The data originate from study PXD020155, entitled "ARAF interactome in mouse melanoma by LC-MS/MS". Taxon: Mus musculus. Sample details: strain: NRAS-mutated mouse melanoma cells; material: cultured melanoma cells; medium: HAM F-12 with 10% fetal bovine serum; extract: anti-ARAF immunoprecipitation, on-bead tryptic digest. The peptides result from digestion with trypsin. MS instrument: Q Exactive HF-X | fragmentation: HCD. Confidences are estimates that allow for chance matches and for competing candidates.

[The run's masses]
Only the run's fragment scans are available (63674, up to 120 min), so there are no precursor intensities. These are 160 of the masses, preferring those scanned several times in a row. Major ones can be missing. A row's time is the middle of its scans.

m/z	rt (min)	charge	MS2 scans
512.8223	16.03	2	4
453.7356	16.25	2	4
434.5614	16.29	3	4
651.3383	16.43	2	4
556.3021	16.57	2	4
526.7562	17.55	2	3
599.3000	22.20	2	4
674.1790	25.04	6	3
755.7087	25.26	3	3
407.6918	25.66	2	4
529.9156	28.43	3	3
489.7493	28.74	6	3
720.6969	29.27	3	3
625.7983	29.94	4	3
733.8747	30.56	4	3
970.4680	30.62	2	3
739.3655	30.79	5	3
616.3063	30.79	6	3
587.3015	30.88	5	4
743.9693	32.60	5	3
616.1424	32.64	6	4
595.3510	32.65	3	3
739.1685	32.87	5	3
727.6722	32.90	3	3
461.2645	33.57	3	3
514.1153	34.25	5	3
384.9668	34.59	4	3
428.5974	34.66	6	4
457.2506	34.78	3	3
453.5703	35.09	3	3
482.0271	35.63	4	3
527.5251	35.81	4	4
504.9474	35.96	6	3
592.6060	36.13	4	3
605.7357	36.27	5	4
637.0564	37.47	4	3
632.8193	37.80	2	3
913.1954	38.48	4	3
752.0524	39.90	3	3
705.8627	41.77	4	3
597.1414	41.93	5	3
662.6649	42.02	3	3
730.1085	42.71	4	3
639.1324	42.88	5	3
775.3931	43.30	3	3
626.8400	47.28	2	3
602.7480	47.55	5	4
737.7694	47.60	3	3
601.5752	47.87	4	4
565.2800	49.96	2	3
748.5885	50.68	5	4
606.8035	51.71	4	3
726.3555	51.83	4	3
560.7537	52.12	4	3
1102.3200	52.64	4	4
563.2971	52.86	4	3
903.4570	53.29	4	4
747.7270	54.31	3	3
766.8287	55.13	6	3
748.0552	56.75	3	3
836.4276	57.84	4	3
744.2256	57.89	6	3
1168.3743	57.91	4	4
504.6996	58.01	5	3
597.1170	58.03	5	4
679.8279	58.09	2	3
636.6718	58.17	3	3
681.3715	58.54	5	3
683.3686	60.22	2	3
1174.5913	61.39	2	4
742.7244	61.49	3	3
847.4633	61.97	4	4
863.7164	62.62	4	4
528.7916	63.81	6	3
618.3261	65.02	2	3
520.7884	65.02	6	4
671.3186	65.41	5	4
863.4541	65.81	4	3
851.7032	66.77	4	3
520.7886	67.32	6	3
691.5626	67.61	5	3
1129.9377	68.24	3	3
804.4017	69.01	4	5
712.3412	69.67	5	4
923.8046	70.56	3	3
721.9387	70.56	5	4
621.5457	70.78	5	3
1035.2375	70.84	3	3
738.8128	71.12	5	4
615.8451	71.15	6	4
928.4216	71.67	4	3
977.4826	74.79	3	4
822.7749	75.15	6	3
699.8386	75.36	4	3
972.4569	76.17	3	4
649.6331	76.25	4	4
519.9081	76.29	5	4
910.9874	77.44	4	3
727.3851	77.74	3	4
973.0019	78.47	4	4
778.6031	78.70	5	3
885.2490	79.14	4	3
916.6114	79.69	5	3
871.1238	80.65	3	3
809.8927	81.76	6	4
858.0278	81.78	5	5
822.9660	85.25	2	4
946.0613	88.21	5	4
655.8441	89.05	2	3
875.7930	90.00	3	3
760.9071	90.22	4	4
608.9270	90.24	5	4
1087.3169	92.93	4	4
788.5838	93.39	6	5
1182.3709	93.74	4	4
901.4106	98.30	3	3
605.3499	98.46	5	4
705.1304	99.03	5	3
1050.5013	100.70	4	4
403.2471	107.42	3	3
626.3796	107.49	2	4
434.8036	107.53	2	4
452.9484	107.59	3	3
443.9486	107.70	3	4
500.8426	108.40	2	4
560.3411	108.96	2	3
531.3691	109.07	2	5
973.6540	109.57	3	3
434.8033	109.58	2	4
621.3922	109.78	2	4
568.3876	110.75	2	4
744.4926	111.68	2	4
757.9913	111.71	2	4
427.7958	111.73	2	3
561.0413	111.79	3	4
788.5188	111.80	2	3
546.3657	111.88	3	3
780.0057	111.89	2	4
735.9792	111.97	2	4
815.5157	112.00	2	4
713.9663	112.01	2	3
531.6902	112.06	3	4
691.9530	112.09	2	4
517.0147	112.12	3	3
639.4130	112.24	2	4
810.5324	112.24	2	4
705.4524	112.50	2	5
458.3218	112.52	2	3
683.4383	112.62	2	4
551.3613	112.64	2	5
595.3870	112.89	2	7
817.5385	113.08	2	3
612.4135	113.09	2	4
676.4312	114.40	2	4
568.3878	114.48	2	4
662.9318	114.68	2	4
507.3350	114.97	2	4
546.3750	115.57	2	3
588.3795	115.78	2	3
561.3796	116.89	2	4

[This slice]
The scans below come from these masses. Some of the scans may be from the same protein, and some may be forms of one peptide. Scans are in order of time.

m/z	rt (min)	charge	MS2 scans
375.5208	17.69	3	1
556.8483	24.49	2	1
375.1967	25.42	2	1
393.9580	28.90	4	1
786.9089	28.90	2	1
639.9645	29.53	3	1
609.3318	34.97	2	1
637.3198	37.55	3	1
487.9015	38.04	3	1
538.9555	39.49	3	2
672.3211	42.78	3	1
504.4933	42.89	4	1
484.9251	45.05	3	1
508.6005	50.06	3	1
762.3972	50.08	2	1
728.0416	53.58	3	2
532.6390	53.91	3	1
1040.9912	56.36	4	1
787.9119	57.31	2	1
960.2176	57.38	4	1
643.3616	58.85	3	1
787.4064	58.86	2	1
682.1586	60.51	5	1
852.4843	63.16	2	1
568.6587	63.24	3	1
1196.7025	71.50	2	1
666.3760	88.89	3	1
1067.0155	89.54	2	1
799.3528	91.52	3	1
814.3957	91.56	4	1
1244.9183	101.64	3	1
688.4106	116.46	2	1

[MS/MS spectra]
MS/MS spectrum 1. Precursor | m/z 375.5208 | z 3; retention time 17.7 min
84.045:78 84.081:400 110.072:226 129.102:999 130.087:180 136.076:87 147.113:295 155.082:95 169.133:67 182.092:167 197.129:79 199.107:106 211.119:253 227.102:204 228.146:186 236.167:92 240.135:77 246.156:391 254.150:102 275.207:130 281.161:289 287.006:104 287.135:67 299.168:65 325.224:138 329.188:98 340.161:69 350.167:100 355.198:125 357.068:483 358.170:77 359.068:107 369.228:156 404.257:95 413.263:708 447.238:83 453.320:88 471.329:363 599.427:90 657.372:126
Proposed sequence: NDTHPIYHK
Posterior probability: 90%
Fragment annotation: 147.113 y1, 447.238 y3, 657.372 y5, 329.188 y5++, 129.102 y1-H2O, 130.087 y1-NH3, 84.081 immonium K-NH3, 110.072 immonium H, 136.076 immonium Y

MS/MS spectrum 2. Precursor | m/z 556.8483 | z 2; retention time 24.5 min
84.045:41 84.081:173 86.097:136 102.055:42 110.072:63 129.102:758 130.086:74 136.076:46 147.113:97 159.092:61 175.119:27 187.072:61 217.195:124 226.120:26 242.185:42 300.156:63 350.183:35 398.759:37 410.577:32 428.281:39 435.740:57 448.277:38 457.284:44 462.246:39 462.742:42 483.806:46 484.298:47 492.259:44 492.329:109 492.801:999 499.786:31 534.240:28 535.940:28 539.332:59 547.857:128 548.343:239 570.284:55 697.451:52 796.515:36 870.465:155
Proposed sequence: unassigned

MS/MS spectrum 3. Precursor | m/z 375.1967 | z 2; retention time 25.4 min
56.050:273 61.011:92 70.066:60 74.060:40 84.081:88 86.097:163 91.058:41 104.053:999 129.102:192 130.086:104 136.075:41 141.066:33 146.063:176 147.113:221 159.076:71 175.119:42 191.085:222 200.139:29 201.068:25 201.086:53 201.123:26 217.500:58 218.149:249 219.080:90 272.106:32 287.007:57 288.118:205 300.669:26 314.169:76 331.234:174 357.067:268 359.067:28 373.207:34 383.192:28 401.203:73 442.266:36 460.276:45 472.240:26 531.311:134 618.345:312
Proposed sequence: MSAELAK
Posterior probability: 98%
Fragment annotation: 147.113 y1, 218.149 y2, 331.234 y3, 460.276 y4, 531.311 y5, 618.345 y6, 219.080 b2, 129.102 y1-H2O, 130.086 y1-NH3, 200.139 y2-H2O, 201.123 y2-NH3, 442.266 y4-H2O, 300.669 y6-H2O++, 201.068 b2-H2O, 272.106 b3-H2O, 191.085 a2, 141.066 internal SA-H2O, 159.076 internal SA, 201.086 internal AE, 288.118 internal SAE, 314.169 internal AEL, 401.203 internal SAEL, 84.081 immonium K-NH3, 86.097 immonium L/I, 104.053 immonium M

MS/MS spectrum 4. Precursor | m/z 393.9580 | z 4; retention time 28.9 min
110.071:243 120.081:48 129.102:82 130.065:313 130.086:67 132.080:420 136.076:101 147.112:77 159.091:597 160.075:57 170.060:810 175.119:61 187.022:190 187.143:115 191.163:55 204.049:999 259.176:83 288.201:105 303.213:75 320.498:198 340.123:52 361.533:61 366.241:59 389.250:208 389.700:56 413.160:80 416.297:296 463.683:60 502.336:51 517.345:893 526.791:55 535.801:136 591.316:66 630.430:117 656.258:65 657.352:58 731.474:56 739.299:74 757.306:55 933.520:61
Proposed sequence: WTSQHSDTLTLRK
Posterior probability: 99%
Fragment annotation: 147.112 y1, 303.213 y2, 416.297 y3, 517.345 y4, 259.176 y4++, 630.430 y5, 731.474 y6, 366.241 y6++, 535.801 y9++, 129.102 y1-H2O, 130.086 y1-NH3, 526.791 y9-H2O++, 591.316 y10-NH3++, 413.160 b7-NH3++, 463.683 b8-NH3++, 389.700 precursor-NH3++++, 340.123 internal HSD, 110.071 immonium H, 159.091 immonium W

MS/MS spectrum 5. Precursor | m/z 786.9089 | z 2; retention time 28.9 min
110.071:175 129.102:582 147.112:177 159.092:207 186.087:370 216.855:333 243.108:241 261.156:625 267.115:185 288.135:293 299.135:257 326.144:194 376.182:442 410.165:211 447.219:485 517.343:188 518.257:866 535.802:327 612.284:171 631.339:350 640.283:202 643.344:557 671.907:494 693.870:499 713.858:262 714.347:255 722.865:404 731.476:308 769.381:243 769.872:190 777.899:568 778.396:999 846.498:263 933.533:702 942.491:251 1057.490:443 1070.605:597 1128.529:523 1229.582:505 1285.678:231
The same neutral mass as scan 4, at another charge and at about the same time. The peaks in common include that scan's y1, y4, y6 and y9++.
Proposed sequence: WTSQHSDTLTLRK
Posterior probability: 99%
Fragment annotation: 147.112 y1, 517.343 y4, 731.476 y6, 846.498 y7, 933.533 y8, 1070.605 y9, 535.802 y9++, 1285.678 y11, 643.344 y11++, 693.870 y12++, 288.135 b2, 640.283 b5, 713.858 b12++, 129.102 y1-H2O, 612.284 a5, 777.899 precursor-H2O++, 778.396 precursor-NH3++, 110.071 immonium H, 159.092 immonium W

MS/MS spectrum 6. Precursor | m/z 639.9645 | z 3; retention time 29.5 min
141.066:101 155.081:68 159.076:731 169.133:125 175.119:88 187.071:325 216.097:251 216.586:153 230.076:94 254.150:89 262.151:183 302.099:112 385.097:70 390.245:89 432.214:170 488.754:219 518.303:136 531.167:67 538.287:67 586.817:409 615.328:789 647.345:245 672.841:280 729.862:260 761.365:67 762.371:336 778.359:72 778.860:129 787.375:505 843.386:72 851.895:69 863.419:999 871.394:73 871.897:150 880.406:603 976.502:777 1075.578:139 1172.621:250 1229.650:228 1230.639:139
Proposed sequence: SAGEDNDGPVLTDEQKSR
Posterior probability: 99%
Fragment annotation: 175.119 y1, 262.151 y2, 390.245 y3, 518.303 y4, 647.345 y5, 762.371 y6, 863.419 y7, 432.214 y7++, 976.502 y8, 488.754 y8++, 1075.578 y9, 538.287 y9++, 1172.621 y10, 586.817 y10++, 1229.650 y11, 615.328 y11++, 672.841 y12++, 729.862 y13++, 787.375 y14++, 851.895 y15++, 880.406 y16++, 159.076 b2, 216.097 b3, 778.860 y14-NH3++, 843.386 y15-NH3++, 871.394 y16-H2O++, 871.897 y16-NH3++, 141.066 b2-H2O, 155.081 internal GP, 187.071 internal GE, 230.076 internal DN, 254.150 internal GPV, 302.099 internal GED

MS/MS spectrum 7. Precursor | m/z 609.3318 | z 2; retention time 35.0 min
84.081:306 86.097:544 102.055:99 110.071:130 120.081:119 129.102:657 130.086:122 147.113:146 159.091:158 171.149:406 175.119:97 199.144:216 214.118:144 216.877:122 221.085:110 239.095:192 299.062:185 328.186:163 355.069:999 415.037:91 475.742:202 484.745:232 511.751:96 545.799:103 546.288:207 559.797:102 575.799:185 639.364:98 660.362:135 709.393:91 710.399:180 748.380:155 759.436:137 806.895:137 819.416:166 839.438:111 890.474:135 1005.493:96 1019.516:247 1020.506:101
Proposed sequence: VVEMVEEKVR
Posterior probability: 99%
Fragment annotation: 175.119 y1, 660.362 y5, 759.436 y6, 890.474 y7, 1019.516 y8, 559.797 y9++, 199.144 b2, 328.186 b3, 171.149 a2, 84.081 immonium K-NH3, 102.055 immonium E

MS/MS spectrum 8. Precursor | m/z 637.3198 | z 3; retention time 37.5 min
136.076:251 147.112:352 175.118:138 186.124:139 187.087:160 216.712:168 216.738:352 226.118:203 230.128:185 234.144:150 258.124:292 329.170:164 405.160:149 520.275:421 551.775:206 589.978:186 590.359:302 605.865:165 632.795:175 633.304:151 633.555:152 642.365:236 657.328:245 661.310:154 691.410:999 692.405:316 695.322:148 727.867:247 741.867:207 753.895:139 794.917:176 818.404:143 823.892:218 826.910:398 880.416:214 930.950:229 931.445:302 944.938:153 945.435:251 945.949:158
Proposed sequence: AWM(ox)AEKDANSVTSSLRK
Posterior probability: 90%
Fragment annotation: 147.112 y1, 590.359 y5, 691.410 y6, 826.910 y15++, 258.124 b2, 405.160 b3, 794.917 y15-CH4SO++, 818.404 y15-NH3++, 230.128 a2

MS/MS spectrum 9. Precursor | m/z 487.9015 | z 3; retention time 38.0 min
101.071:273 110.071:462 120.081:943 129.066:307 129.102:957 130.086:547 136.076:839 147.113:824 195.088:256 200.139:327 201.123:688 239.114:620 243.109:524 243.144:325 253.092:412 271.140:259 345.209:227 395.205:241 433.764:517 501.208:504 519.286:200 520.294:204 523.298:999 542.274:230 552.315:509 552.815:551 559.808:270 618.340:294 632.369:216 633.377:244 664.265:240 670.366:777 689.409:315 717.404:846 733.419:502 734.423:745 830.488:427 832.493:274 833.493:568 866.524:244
Proposed sequence: THFDYQFGYRK
Posterior probability: 99%
Fragment annotation: 147.113 y1, 523.298 y4, 670.366 y5, 239.114 b2, 501.208 b4, 664.265 b5, 129.102 y1-H2O, 130.086 y1-NH3, 101.071 immonium Q, 110.071 immonium H, 120.081 immonium F, 136.076 immonium Y
Probably co-isolated: AGNLGGGVVTIERSK/3 at m/z 486.61, with 129.066 b2, 243.109 b3, 519.286 y4, 632.369 y5, 733.419 y6, 832.493 y7

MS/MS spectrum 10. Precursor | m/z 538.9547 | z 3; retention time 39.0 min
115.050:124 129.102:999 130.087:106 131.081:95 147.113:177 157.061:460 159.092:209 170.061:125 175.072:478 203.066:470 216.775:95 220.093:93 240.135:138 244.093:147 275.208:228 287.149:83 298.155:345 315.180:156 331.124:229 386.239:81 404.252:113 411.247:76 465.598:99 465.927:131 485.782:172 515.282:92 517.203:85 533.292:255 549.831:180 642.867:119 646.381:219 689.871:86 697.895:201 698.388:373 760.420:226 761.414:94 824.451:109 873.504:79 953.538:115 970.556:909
Proposed sequence: SDQWKPLNLEEKK
Posterior probability: 99%
Fragment annotation: 147.113 y1, 275.208 y2, 404.252 y3, 533.292 y4, 646.381 y5, 760.420 y6, 873.504 y7, 970.556 y8, 485.782 y8++, 549.831 y9++, 642.867 y10++, 203.066 b2, 331.124 b3, 517.203 b4, 129.102 y1-H2O, 130.087 y1-NH3, 386.239 y3-H2O, 515.282 y4-H2O, 315.180 y5-NH3++, 953.538 y8-NH3, 697.895 y11-H2O++, 698.388 y11-NH3++, 175.072 a2, 244.093 internal DQ, 159.092 immonium W

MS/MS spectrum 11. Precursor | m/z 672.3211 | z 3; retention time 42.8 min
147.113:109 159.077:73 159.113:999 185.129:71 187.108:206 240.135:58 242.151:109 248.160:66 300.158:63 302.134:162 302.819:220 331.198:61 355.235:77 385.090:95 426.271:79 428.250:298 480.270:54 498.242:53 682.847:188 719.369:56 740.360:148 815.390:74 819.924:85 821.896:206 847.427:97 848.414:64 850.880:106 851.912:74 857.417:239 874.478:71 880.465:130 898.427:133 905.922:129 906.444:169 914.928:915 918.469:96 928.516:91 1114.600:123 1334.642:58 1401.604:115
Proposed sequence: SVDAYDSYWESRKPPSK
Posterior probability: 99%
Fragment annotation: 147.113 y1, 331.198 y3, 428.250 y4, 928.516 y8, 1114.600 y9, 682.847 y11++, 740.360 y12++, 821.896 y13++, 857.417 y14++, 914.928 y15++, 187.108 b2, 302.134 b3, 848.414 y14-H2O++, 905.922 y15-H2O++, 159.113 a2

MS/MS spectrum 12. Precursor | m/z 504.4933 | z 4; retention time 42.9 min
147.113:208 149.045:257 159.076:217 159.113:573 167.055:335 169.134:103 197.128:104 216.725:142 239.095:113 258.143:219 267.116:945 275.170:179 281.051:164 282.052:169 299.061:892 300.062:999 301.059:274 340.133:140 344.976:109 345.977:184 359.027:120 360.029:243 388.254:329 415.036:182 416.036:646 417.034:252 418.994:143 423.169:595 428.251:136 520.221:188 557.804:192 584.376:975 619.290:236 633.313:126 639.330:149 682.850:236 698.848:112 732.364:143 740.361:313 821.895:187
The same neutral mass as scan 11, at another charge and at about the same time. The peaks in common include scan 11's y1, y4, y11++, y12++ and y13++.
Proposed sequence: SVDAYDSYWESRKPPSK
Posterior probability: 90%
Fragment annotation: 147.113 y1, 428.251 y4, 557.804 y9++, 639.330 y10++, 682.850 y11++, 740.361 y12++, 821.895 y13++, 159.113 a2

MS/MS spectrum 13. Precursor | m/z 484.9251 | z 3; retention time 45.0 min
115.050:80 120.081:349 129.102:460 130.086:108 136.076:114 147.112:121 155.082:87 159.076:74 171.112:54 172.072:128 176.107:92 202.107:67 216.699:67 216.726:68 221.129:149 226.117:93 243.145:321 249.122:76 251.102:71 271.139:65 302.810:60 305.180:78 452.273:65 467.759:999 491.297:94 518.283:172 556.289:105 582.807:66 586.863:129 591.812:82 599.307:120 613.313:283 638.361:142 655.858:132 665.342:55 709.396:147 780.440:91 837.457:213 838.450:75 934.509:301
Proposed sequence: GGGVFTPGAAFSRTK
Posterior probability: 99%
Fragment annotation: 147.112 y1, 491.297 y4, 638.361 y5, 709.396 y6, 780.440 y7, 837.457 y8, 934.509 y9, 467.759 y9++, 518.283 y10++, 591.812 y11++, 115.050 b2, 172.072 b3, 271.139 b4, 129.102 y1-H2O, 130.086 y1-NH3, 582.807 y11-H2O++, 243.145 a4, 155.082 internal PG, 221.129 internal FT-CO, 226.117 internal PGA, 249.122 internal FT, 120.081 immonium F

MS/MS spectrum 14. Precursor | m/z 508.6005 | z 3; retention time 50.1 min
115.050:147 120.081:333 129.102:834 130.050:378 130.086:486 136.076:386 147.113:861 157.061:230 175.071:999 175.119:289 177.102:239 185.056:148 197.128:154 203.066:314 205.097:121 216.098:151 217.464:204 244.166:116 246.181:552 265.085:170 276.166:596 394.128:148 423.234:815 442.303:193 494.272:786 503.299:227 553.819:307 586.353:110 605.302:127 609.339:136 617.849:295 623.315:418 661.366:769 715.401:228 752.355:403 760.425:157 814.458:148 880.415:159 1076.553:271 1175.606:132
Proposed sequence: DSSQTPRFYPVVK
Posterior probability: 99%
Fragment annotation: 147.113 y1, 246.181 y2, 442.303 y4, 503.299 y8++, 553.819 y9++, 617.849 y10++, 661.366 y11++, 203.066 b2, 129.102 y1-H2O, 130.086 y1-NH3, 609.339 y10-NH3++, 185.056 b2-H2O, 175.071 a2, 197.128 internal PV, 216.098 internal SQ, 120.081 immonium F, 136.076 immonium Y

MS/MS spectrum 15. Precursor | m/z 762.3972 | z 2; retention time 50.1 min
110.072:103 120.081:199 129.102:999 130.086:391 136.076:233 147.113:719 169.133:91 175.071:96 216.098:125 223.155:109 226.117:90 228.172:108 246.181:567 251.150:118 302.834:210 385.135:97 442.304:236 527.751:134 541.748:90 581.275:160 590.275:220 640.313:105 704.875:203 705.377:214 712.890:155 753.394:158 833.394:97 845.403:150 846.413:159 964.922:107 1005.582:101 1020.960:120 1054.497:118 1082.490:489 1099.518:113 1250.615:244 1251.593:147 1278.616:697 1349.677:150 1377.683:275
The same neutral mass as scan 14, at another charge and at about the same time. The peaks in common include scan 14's y1, y2 and y4.
Proposed sequence: DSSQTPRFYPVVK
Posterior probability: 99%
Fragment annotation: 147.113 y1, 246.181 y2, 442.304 y4, 1005.582 y8, 704.875 y12++, 1082.490 b9, 541.748 b9++, 590.275 b10++, 1278.616 b11, 1377.683 b12, 129.102 y1-H2O, 130.086 y1-NH3, 228.172 y2-H2O, 581.275 b10-H2O++, 175.071 a2, 1054.497 a9, 1250.615 a11, 1349.677 a12, 753.394 precursor-H2O++, 216.098 internal SQ, 120.081 immonium F, 136.076 immonium Y, 705.377 y12++ M+1

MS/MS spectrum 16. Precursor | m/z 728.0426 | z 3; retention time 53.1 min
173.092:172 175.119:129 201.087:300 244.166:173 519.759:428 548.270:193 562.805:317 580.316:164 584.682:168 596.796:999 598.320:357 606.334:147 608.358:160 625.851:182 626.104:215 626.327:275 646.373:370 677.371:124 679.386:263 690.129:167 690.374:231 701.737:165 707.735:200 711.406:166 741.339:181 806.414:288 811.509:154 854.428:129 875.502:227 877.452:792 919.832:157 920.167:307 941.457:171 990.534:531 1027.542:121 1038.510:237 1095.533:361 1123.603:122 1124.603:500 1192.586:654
Proposed sequence: AVAVHQAEALPGPSLDQWHR
Posterior probability: 99%
Fragment annotation: 175.119 y1, 741.339 y5, 854.428 y6, 941.457 y7, 1038.510 y8, 519.759 y8++, 1095.533 y9, 548.270 y9++, 1192.586 y10, 596.796 y10++, 606.334 b6, 677.371 b7, 806.414 b8, 877.452 b9, 990.534 b10, 173.092 internal AE-CO, 201.087 internal AE

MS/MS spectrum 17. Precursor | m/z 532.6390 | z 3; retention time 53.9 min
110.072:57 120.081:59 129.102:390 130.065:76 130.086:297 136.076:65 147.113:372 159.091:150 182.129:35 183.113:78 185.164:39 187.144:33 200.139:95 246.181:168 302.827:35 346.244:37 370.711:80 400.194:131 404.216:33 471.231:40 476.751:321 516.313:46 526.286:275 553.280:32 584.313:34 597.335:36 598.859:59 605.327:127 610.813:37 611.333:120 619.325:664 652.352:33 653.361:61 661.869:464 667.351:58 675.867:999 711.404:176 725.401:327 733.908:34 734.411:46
Proposed sequence: RQDALRPDVWLVK
Posterior probability: 99%
Fragment annotation: 147.113 y1, 246.181 y2, 598.859 y10++, 400.194 b3, 471.231 b4, 584.313 b5, 370.711 b6++, 476.751 b8++, 526.286 b9++, 619.325 b10++, 675.867 b11++, 725.401 b12++, 129.102 y1-H2O, 130.086 y1-NH3, 711.404 y12-H2O++, 610.813 b10-NH3++, 667.351 b11-NH3++, 159.091 immonium W

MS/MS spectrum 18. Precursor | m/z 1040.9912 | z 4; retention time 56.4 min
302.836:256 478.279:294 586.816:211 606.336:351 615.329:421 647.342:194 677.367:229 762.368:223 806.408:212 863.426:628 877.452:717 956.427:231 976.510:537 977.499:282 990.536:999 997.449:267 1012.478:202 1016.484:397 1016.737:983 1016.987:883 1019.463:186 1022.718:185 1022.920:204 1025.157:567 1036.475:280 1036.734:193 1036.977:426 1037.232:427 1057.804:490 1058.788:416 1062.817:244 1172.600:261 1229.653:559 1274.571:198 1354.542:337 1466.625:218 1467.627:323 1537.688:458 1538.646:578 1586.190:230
Proposed sequence: AVAVHQAEALPGPS(ph)LDQWHRSAGEDNDGPVLTDEQKSR
Posterior probability: 45%
Close rivals: AVAVHQAEALPGPSLDQWHRS(ph)AGEDNDGPVLTDEQKSR (prob. 35%)
Fragment annotation (top candidate): 647.342 y5, 762.368 y6, 863.426 y7, 976.510 y8, 586.816 y10++, 1229.653 y11, 615.329 y11++, 1537.688 y27++, 1586.190 y28++, 1057.804 y28+++, 478.279 b5, 606.336 b6, 677.367 b7, 806.408 b8, 877.452 b9, 990.536 b10, 1466.625 b27++, 1016.484 precursor-H3PO4++++, 1036.475 precursor-H2O++++, 1036.734 precursor-NH3++++, 1016.737 precursor-H3PO4++++ M+1, 1016.987 precursor-H3PO4++++ M+2, 1036.977 precursor-NH3++++ M+1, 1037.232 precursor-NH3++++ M+2

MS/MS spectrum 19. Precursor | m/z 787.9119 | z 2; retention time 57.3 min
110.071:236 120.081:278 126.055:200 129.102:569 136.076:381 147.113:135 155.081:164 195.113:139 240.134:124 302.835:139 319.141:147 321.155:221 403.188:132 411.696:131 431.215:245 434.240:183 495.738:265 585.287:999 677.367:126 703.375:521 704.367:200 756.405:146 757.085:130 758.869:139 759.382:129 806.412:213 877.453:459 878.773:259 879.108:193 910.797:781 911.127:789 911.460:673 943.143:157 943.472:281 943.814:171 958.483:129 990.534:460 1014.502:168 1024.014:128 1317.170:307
Compared with scan 16, the neutral mass is about 607.30 Da lighter. Recurring here: that scan's b7, b8, b9 and b10. Shifted by that mass: that scan's y8 to 431.215 (y4 here), y10 to 585.287 (y6 here).
Proposed sequence: AVAVHQAEALPGPSLD
Posterior probability: 85%
Fragment annotation: 431.215 y4, 585.287 y6, 677.367 b7, 806.412 b8, 877.453 b9, 990.534 b10, 110.071 immonium H

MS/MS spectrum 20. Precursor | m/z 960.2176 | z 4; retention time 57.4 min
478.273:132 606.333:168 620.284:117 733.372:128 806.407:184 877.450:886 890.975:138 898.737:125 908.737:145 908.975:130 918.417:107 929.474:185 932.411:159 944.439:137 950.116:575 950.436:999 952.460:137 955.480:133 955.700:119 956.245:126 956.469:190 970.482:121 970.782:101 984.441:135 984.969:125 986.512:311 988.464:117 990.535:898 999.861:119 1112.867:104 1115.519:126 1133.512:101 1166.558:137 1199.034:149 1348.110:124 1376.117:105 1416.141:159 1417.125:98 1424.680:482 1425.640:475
Against scan 16, the neutral mass is about 1655.74 Da heavier. Shared peaks include that scan's b6, b8, b9 and b10. Moved by the same mass, divided by the ion's charge: that scan's y9++ to 1376.117 (y25++ here), y10++ to 1424.680 (y26++ here).
Proposed sequence: AVAVHQAEALPGPSLDQWHRSAGEDNDGPVLTDEQK
Posterior probability: 90%
Fragment annotation: 620.284 y5, 733.372 y6, 986.512 y9, 984.441 y18++, 1199.034 y21++, 898.737 y24+++, 1376.117 y25++, 1424.680 y26++, 950.116 y26+++, 1166.558 y32+++, 478.273 b5, 606.333 b6, 806.407 b8, 877.450 b9, 990.535 b10, 1416.141 y26-NH3++, 955.700 precursor-H2O++++

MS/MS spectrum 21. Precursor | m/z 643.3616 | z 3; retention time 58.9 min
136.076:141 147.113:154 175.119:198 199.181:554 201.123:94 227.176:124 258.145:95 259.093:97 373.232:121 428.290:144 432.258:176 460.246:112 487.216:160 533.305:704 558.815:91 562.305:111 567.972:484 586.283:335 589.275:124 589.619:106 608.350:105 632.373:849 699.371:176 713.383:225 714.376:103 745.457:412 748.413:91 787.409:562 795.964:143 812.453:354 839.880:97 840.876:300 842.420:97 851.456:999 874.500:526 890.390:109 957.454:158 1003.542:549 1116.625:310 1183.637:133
Proposed sequence: LIKGDGEVLEEIVTKER
Posterior probability: 99%
Fragment annotation: 175.119 y1, 432.258 y3, 533.305 y4, 632.373 y5, 745.457 y6, 373.232 y6++, 874.500 y7, 1003.542 y8, 1116.625 y9, 558.815 y9++, 608.350 y10++, 787.409 y14++, 851.456 y15++, 567.972 y15+++, 227.176 b2, 713.383 b7, 812.453 b8, 199.181 a2, 201.123 internal VT, 258.145 internal KE, 259.093 internal EE

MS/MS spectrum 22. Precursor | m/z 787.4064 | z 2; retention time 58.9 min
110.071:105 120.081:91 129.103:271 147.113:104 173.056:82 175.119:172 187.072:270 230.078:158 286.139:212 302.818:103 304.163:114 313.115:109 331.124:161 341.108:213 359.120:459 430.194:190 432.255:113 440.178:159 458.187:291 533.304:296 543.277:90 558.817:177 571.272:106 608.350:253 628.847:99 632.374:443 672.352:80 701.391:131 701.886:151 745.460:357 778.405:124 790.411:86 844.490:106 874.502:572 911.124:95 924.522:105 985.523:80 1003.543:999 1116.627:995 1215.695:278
Against scan 21, this peptide measures about 354.26 Da lighter. Recurring here: that scan's y4, y5, y6, y7, y8, y9, y9++ and y10++. Shifted by that mass: scan 21's b7 to 359.120 (b4 here), b8 to 458.187 (b5 here).
Proposed sequence: GDGEVLEEIVTKER
Posterior probability: 99%
Fragment annotation: 175.119 y1, 304.163 y2, 432.255 y3, 533.304 y4, 632.374 y5, 745.460 y6, 874.502 y7, 1003.543 y8, 1116.627 y9, 558.817 y9++, 1215.695 y10, 608.350 y10++, 173.056 b2, 230.078 b3, 359.120 b4, 458.187 b5, 571.272 b6, 985.523 y8-H2O, 341.108 b4-H2O, 440.178 b5-H2O, 331.124 a4, 430.194 a5, 543.277 a6, 778.405 precursor-H2O++, 187.072 internal GE, 286.139 internal GEV

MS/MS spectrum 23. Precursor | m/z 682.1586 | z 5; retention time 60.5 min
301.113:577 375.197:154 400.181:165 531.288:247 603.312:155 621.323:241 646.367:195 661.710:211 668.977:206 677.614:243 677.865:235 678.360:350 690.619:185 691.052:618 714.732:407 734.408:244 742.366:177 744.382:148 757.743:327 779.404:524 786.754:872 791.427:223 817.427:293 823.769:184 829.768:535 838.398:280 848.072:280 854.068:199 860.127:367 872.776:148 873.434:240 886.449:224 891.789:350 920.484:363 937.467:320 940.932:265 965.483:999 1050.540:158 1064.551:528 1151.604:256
Proposed sequence: no confident match
Part of the spectrum fits: NGEVWTFGVNNK/2 at m/z 682.83, with 301.113 b3, 375.197 y3, 400.181 b4, 531.288 y5, 678.360 y6, 779.404 y7, 965.483 y8, 1064.551 y9

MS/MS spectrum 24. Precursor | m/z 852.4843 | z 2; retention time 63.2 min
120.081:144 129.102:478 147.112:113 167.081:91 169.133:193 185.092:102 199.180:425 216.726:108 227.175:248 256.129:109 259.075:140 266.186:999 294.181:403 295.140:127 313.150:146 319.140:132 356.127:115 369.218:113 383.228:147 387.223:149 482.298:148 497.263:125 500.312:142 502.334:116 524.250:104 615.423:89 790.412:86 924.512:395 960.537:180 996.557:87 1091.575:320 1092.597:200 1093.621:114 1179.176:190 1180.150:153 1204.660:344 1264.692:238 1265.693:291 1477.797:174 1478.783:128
Proposed sequence: IISSVIMTEDIKLNK
Posterior probability: 99%
Fragment annotation: 147.112 y1, 502.334 y4, 615.423 y5, 960.537 y8, 1091.575 y9, 1204.660 y10, 1477.797 y13, 227.175 b2, 500.312 b5, 129.102 y1-H2O, 383.228 b4-H2O, 482.298 b5-H2O, 199.180 a2, 387.223 internal ISSV

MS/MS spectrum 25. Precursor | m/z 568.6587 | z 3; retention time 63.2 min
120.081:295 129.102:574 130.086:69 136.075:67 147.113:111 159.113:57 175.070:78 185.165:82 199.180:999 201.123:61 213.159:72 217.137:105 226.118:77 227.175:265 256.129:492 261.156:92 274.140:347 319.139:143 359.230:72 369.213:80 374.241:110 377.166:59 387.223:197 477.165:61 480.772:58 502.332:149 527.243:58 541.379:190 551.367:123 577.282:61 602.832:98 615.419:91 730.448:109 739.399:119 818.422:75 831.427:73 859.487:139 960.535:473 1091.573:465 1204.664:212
Same neutral mass as scan 24, at another charge and at about the same time. The peaks in common include that scan's b2, y1, y4, y5, y8, y9 and y10.
Proposed sequence: IISSVIMTEDIKLNK
Posterior probability: 99%
Fragment annotation: 147.113 y1, 261.156 y2, 374.241 y3, 502.332 y4, 615.419 y5, 730.448 y6, 859.487 y7, 960.535 y8, 480.772 y8++, 1091.573 y9, 1204.664 y10, 602.832 y10++, 739.399 y13++, 227.175 b2, 129.102 y1-H2O, 130.086 y1-NH3, 199.180 a2, 175.070 internal SS, 185.165 internal VI-CO, 201.123 internal IS, 213.159 internal VI, 256.129 internal SSV-H2O, 274.140 internal SSV, 387.223 internal ISSV, 477.165 internal MTED

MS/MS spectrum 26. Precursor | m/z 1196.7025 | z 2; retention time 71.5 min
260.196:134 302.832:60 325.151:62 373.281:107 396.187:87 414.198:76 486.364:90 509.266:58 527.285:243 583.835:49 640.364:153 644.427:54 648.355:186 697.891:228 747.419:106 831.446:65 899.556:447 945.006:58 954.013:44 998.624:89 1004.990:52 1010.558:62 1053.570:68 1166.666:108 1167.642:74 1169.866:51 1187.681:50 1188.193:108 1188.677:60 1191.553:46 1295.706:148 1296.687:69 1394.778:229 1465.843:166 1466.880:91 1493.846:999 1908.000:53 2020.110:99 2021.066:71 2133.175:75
Proposed sequence: LTIQNRQAQIEVVPSASALIIK
Posterior probability: 90%
Fragment annotation: 260.196 y2, 373.281 y3, 486.364 y4, 644.427 y6, 899.556 y9, 998.624 y10, 1053.570 b9, 1166.666 b10, 1295.706 b11, 648.355 b11++, 1394.778 b12, 697.891 b12++, 1493.846 b13, 747.419 b13++, 954.013 b18++, 2020.110 b19, 1010.558 b19++, 2133.175 b20, 945.006 b18-H2O++, 1465.843 a13, 1187.681 precursor-H2O++, 1188.193 precursor-NH3++, 414.198 internal PSASA, 527.285 internal PSASAL

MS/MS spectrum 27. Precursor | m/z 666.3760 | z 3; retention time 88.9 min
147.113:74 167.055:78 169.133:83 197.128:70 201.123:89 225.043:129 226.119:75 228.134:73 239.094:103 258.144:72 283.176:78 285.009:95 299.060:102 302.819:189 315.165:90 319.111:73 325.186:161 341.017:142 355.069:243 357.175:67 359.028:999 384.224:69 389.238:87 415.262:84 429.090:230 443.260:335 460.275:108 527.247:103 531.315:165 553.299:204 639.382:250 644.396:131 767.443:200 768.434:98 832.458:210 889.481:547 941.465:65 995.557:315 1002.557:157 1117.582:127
Proposed sequence: KSQVPVQLDLGGMLAALEK
Posterior probability: 99%
Fragment annotation: 147.113 y1, 389.238 y3, 460.275 y4, 531.315 y5, 644.396 y6, 832.458 y8, 889.481 y9, 1002.557 y10, 1117.582 y11, 443.260 b4, 639.382 b6, 767.443 b7, 384.224 b7++, 995.557 b9, 258.144 y2-H2O, 169.133 internal VP-CO, 197.128 internal VP, 228.134 internal QV, 315.165 internal SQV, 325.186 internal QVP, 357.175 internal QLD, 553.299 internal PVQLD

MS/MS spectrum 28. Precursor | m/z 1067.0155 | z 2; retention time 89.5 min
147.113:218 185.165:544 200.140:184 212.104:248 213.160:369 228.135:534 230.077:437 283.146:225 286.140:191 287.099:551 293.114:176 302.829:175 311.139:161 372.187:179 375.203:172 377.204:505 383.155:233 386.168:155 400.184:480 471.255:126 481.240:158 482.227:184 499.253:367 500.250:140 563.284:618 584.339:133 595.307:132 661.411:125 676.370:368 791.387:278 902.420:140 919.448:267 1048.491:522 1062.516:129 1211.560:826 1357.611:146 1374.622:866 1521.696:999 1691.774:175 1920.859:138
Proposed sequence: VINDGLFYYEQDLWTEK
Posterior probability: 99%
Fragment annotation: 147.113 y1, 377.204 y3, 563.284 y4, 676.370 y5, 791.387 y6, 919.448 y7, 1048.491 y8, 1211.560 y9, 1374.622 y10, 1521.696 y11, 1691.774 y13, 1920.859 y15, 213.160 b2, 499.253 b5, 902.420 y7-NH3, 1357.611 y10-NH3, 481.240 b5-H2O, 482.227 b5-NH3, 595.307 b6-NH3, 185.165 a2, 471.255 a5, 200.140 internal IN-CO, 228.135 internal IN, 230.077 internal ND, 283.146 internal FY-CO, 286.140 internal DGL, 287.099 internal NDG, 293.114 internal YE, 311.139 internal FY, 400.184 internal INDG

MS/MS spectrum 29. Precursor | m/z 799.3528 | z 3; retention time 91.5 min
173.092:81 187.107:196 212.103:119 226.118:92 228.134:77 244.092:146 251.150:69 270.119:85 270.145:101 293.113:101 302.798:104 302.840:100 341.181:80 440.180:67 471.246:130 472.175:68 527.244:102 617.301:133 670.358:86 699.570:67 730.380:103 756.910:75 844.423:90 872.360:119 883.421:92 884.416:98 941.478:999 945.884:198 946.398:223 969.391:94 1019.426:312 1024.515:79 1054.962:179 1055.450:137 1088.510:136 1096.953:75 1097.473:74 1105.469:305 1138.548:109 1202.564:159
Proposed sequence: SVTAFFNWLREAEDEESDHN
Posterior probability: 90%
Fragment annotation: 270.119 y2, 472.175 y4, 872.360 y14++, 1019.426 y16++, 1105.469 y18++, 187.107 b2, 1096.953 y18-NH3++, 270.145 b3-H2O, 341.181 b4-H2O, 1055.450 b18-NH3++

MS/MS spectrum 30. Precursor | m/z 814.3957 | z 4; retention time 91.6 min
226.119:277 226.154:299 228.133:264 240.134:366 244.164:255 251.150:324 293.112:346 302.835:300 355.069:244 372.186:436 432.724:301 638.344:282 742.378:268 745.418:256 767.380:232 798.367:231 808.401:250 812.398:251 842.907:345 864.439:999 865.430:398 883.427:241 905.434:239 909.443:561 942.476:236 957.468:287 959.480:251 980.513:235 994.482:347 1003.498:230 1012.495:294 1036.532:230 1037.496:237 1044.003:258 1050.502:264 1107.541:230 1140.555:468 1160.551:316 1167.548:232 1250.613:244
Proposed sequence: VINDGLFYYEQDLWTEKFEPEYSQIK
Posterior probability: 60%
Fragment annotation: 638.344 y5, 767.380 y6, 864.439 y7, 432.724 y7++, 1140.555 y9, 842.907 y13++, 1250.613 y10-H2O, 742.378 b7-NH3, 905.434 b8-NH3

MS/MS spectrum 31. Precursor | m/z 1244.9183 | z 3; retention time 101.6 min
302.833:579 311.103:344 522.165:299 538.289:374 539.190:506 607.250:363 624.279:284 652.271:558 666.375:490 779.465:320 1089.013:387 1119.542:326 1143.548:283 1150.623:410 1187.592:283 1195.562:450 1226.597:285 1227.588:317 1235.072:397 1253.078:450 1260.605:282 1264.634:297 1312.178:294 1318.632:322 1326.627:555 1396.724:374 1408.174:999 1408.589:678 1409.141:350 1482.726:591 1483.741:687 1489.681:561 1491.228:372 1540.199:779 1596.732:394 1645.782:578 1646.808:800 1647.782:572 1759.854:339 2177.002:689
Proposed sequence: YM(ox)NNITYYFDNVSSNEIYSMDQ(deam)ELLKDYIK selected as M+2
Posterior probability: 80%
Close rivals: YM(ox)NNITYYFDNVSSN(deam)EIYSMDQELLKDYIK selected as M+2 (prob. 10%)
Fragment annotation (top candidate): 538.289 y4, 666.375 y5, 779.465 y6, 1150.623 y9, 1396.724 y11, 1483.741 y12, 1646.808 y13, 1759.854 y14, 2177.002 y18, 1089.013 y18++, 1195.562 y20++, 1253.078 y21++, 1326.627 y22++, 1408.174 y23++, 1489.681 y24++, 1540.199 y25++, 1596.732 y26++, 311.103 b2, 539.190 b4, 652.271 b5, 522.165 b4-NH3, 624.279 a5

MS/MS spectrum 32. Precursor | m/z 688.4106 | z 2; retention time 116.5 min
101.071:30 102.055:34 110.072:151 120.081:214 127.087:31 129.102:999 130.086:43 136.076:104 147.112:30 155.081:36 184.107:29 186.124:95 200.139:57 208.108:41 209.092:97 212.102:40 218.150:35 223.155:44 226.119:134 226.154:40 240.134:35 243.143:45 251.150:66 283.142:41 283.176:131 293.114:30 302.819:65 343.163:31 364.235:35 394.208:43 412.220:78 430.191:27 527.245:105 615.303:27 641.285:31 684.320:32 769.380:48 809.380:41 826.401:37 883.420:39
Proposed sequence: unknown

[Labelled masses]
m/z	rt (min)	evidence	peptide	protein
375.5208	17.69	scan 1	NDTHPIYHK	Spata2
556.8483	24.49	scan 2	unknown	-
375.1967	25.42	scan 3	MSAELAK	Larp1
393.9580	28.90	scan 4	WTSQHSDTLTLRK	Larp1
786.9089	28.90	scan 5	WTSQHSDTLTLRK	Larp1
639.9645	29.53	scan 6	SAGEDNDGPVLTDEQKSR	Arl6ip4
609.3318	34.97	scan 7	VVEMVEEKVR	Larp1
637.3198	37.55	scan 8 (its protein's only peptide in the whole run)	AWM(ox)AEKDANSVTSSLRK	Bzw2 (rests on one peptide)
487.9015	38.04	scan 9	THFDYQFGYRK	Larp1
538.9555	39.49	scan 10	SDQWKPLNLEEKK	Eif4g1
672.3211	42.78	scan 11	SVDAYDSYWESRKPPSK	Spata2
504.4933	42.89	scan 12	SVDAYDSYWESRKPPSK	Spata2
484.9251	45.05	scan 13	GGGVFTPGAAFSRTK	Sccpdh
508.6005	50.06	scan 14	DSSQTPRFYPVVK	Larp1
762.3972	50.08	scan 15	DSSQTPRFYPVVK	Larp1
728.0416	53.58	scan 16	AVAVHQAEALPGPSLDQWHR	Arl6ip4
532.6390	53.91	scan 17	RQDALRPDVWLVK	Spata2
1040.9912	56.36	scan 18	AVAVHQAEALPGPS(ph)LDQWHRSAGEDNDGPVLTDEQKSR (only a guess)	Arl6ip4, if the peptide is right
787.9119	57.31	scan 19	AVAVHQAEALPGPSLD	Arl6ip4
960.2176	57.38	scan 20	AVAVHQAEALPGPSLDQWHRSAGEDNDGPVLTDEQK	Arl6ip4
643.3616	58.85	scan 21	LIKGDGEVLEEIVTKER	Arl6ip4
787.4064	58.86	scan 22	GDGEVLEEIVTKER	Arl6ip4
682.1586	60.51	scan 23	unknown	-
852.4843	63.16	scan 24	IISSVIMTEDIKLNK	Eif4g1
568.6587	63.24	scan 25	IISSVIMTEDIKLNK	Eif4g1
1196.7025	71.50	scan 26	LTIQNRQAQIEVVPSASALIIK	Rpl12
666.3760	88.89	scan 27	KSQVPVQLDLGGMLAALEK	Secisbp2
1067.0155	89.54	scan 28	VINDGLFYYEQDLWTEK	Larp1
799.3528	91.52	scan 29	SVTAFFNWLREAEDEESDHN	Eif4g1
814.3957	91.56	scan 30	VINDGLFYYEQDLWTEKFEPEYSQIK (uncertain)	Larp1, if the peptide is right
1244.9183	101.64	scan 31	YM(ox)NNITYYFDNVSSNEIYSMDQ(deam)ELLKDYIK selected as M+2 (uncertain)	Larp1
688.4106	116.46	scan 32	unknown	-

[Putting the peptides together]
- Scans 1, 11, 12 and 17: 3 peptides of Spermatogenesis-associated protein 2 (Spata2, Q8K004). These scans cover residues 247-263 and 343-364 of its 515 residues.
- Scans 3, 4, 5, 7, 9, 14, 15, 28 and 31: 7 peptides of La-related protein 1 (Larp1, Q6ZQ58). These scans cover residues 332-342, 354-383, 441-450, 648-671, 770-782 and 1060-1072 of its 1072 residues. Scan 30 may belong here too.
- Scans 6, 16, 19, 20, 21 and 22: 6 peptides of ADP-ribosylation factor-like protein 6-interacting protein 4 (Arl6ip4, Q9JM93). These scans cover residues 120-157 and 189-205 of its 229 residues. Scan 18 may belong here too.
- Scans 10, 24, 25 and 29: 3 peptides of Eukaryotic translation initiation factor 4 gamma 1 (Eif4g1, Q6NZJ6). These scans cover residues 602-614, 719-733 and 1581-1600 of its 1600 residues.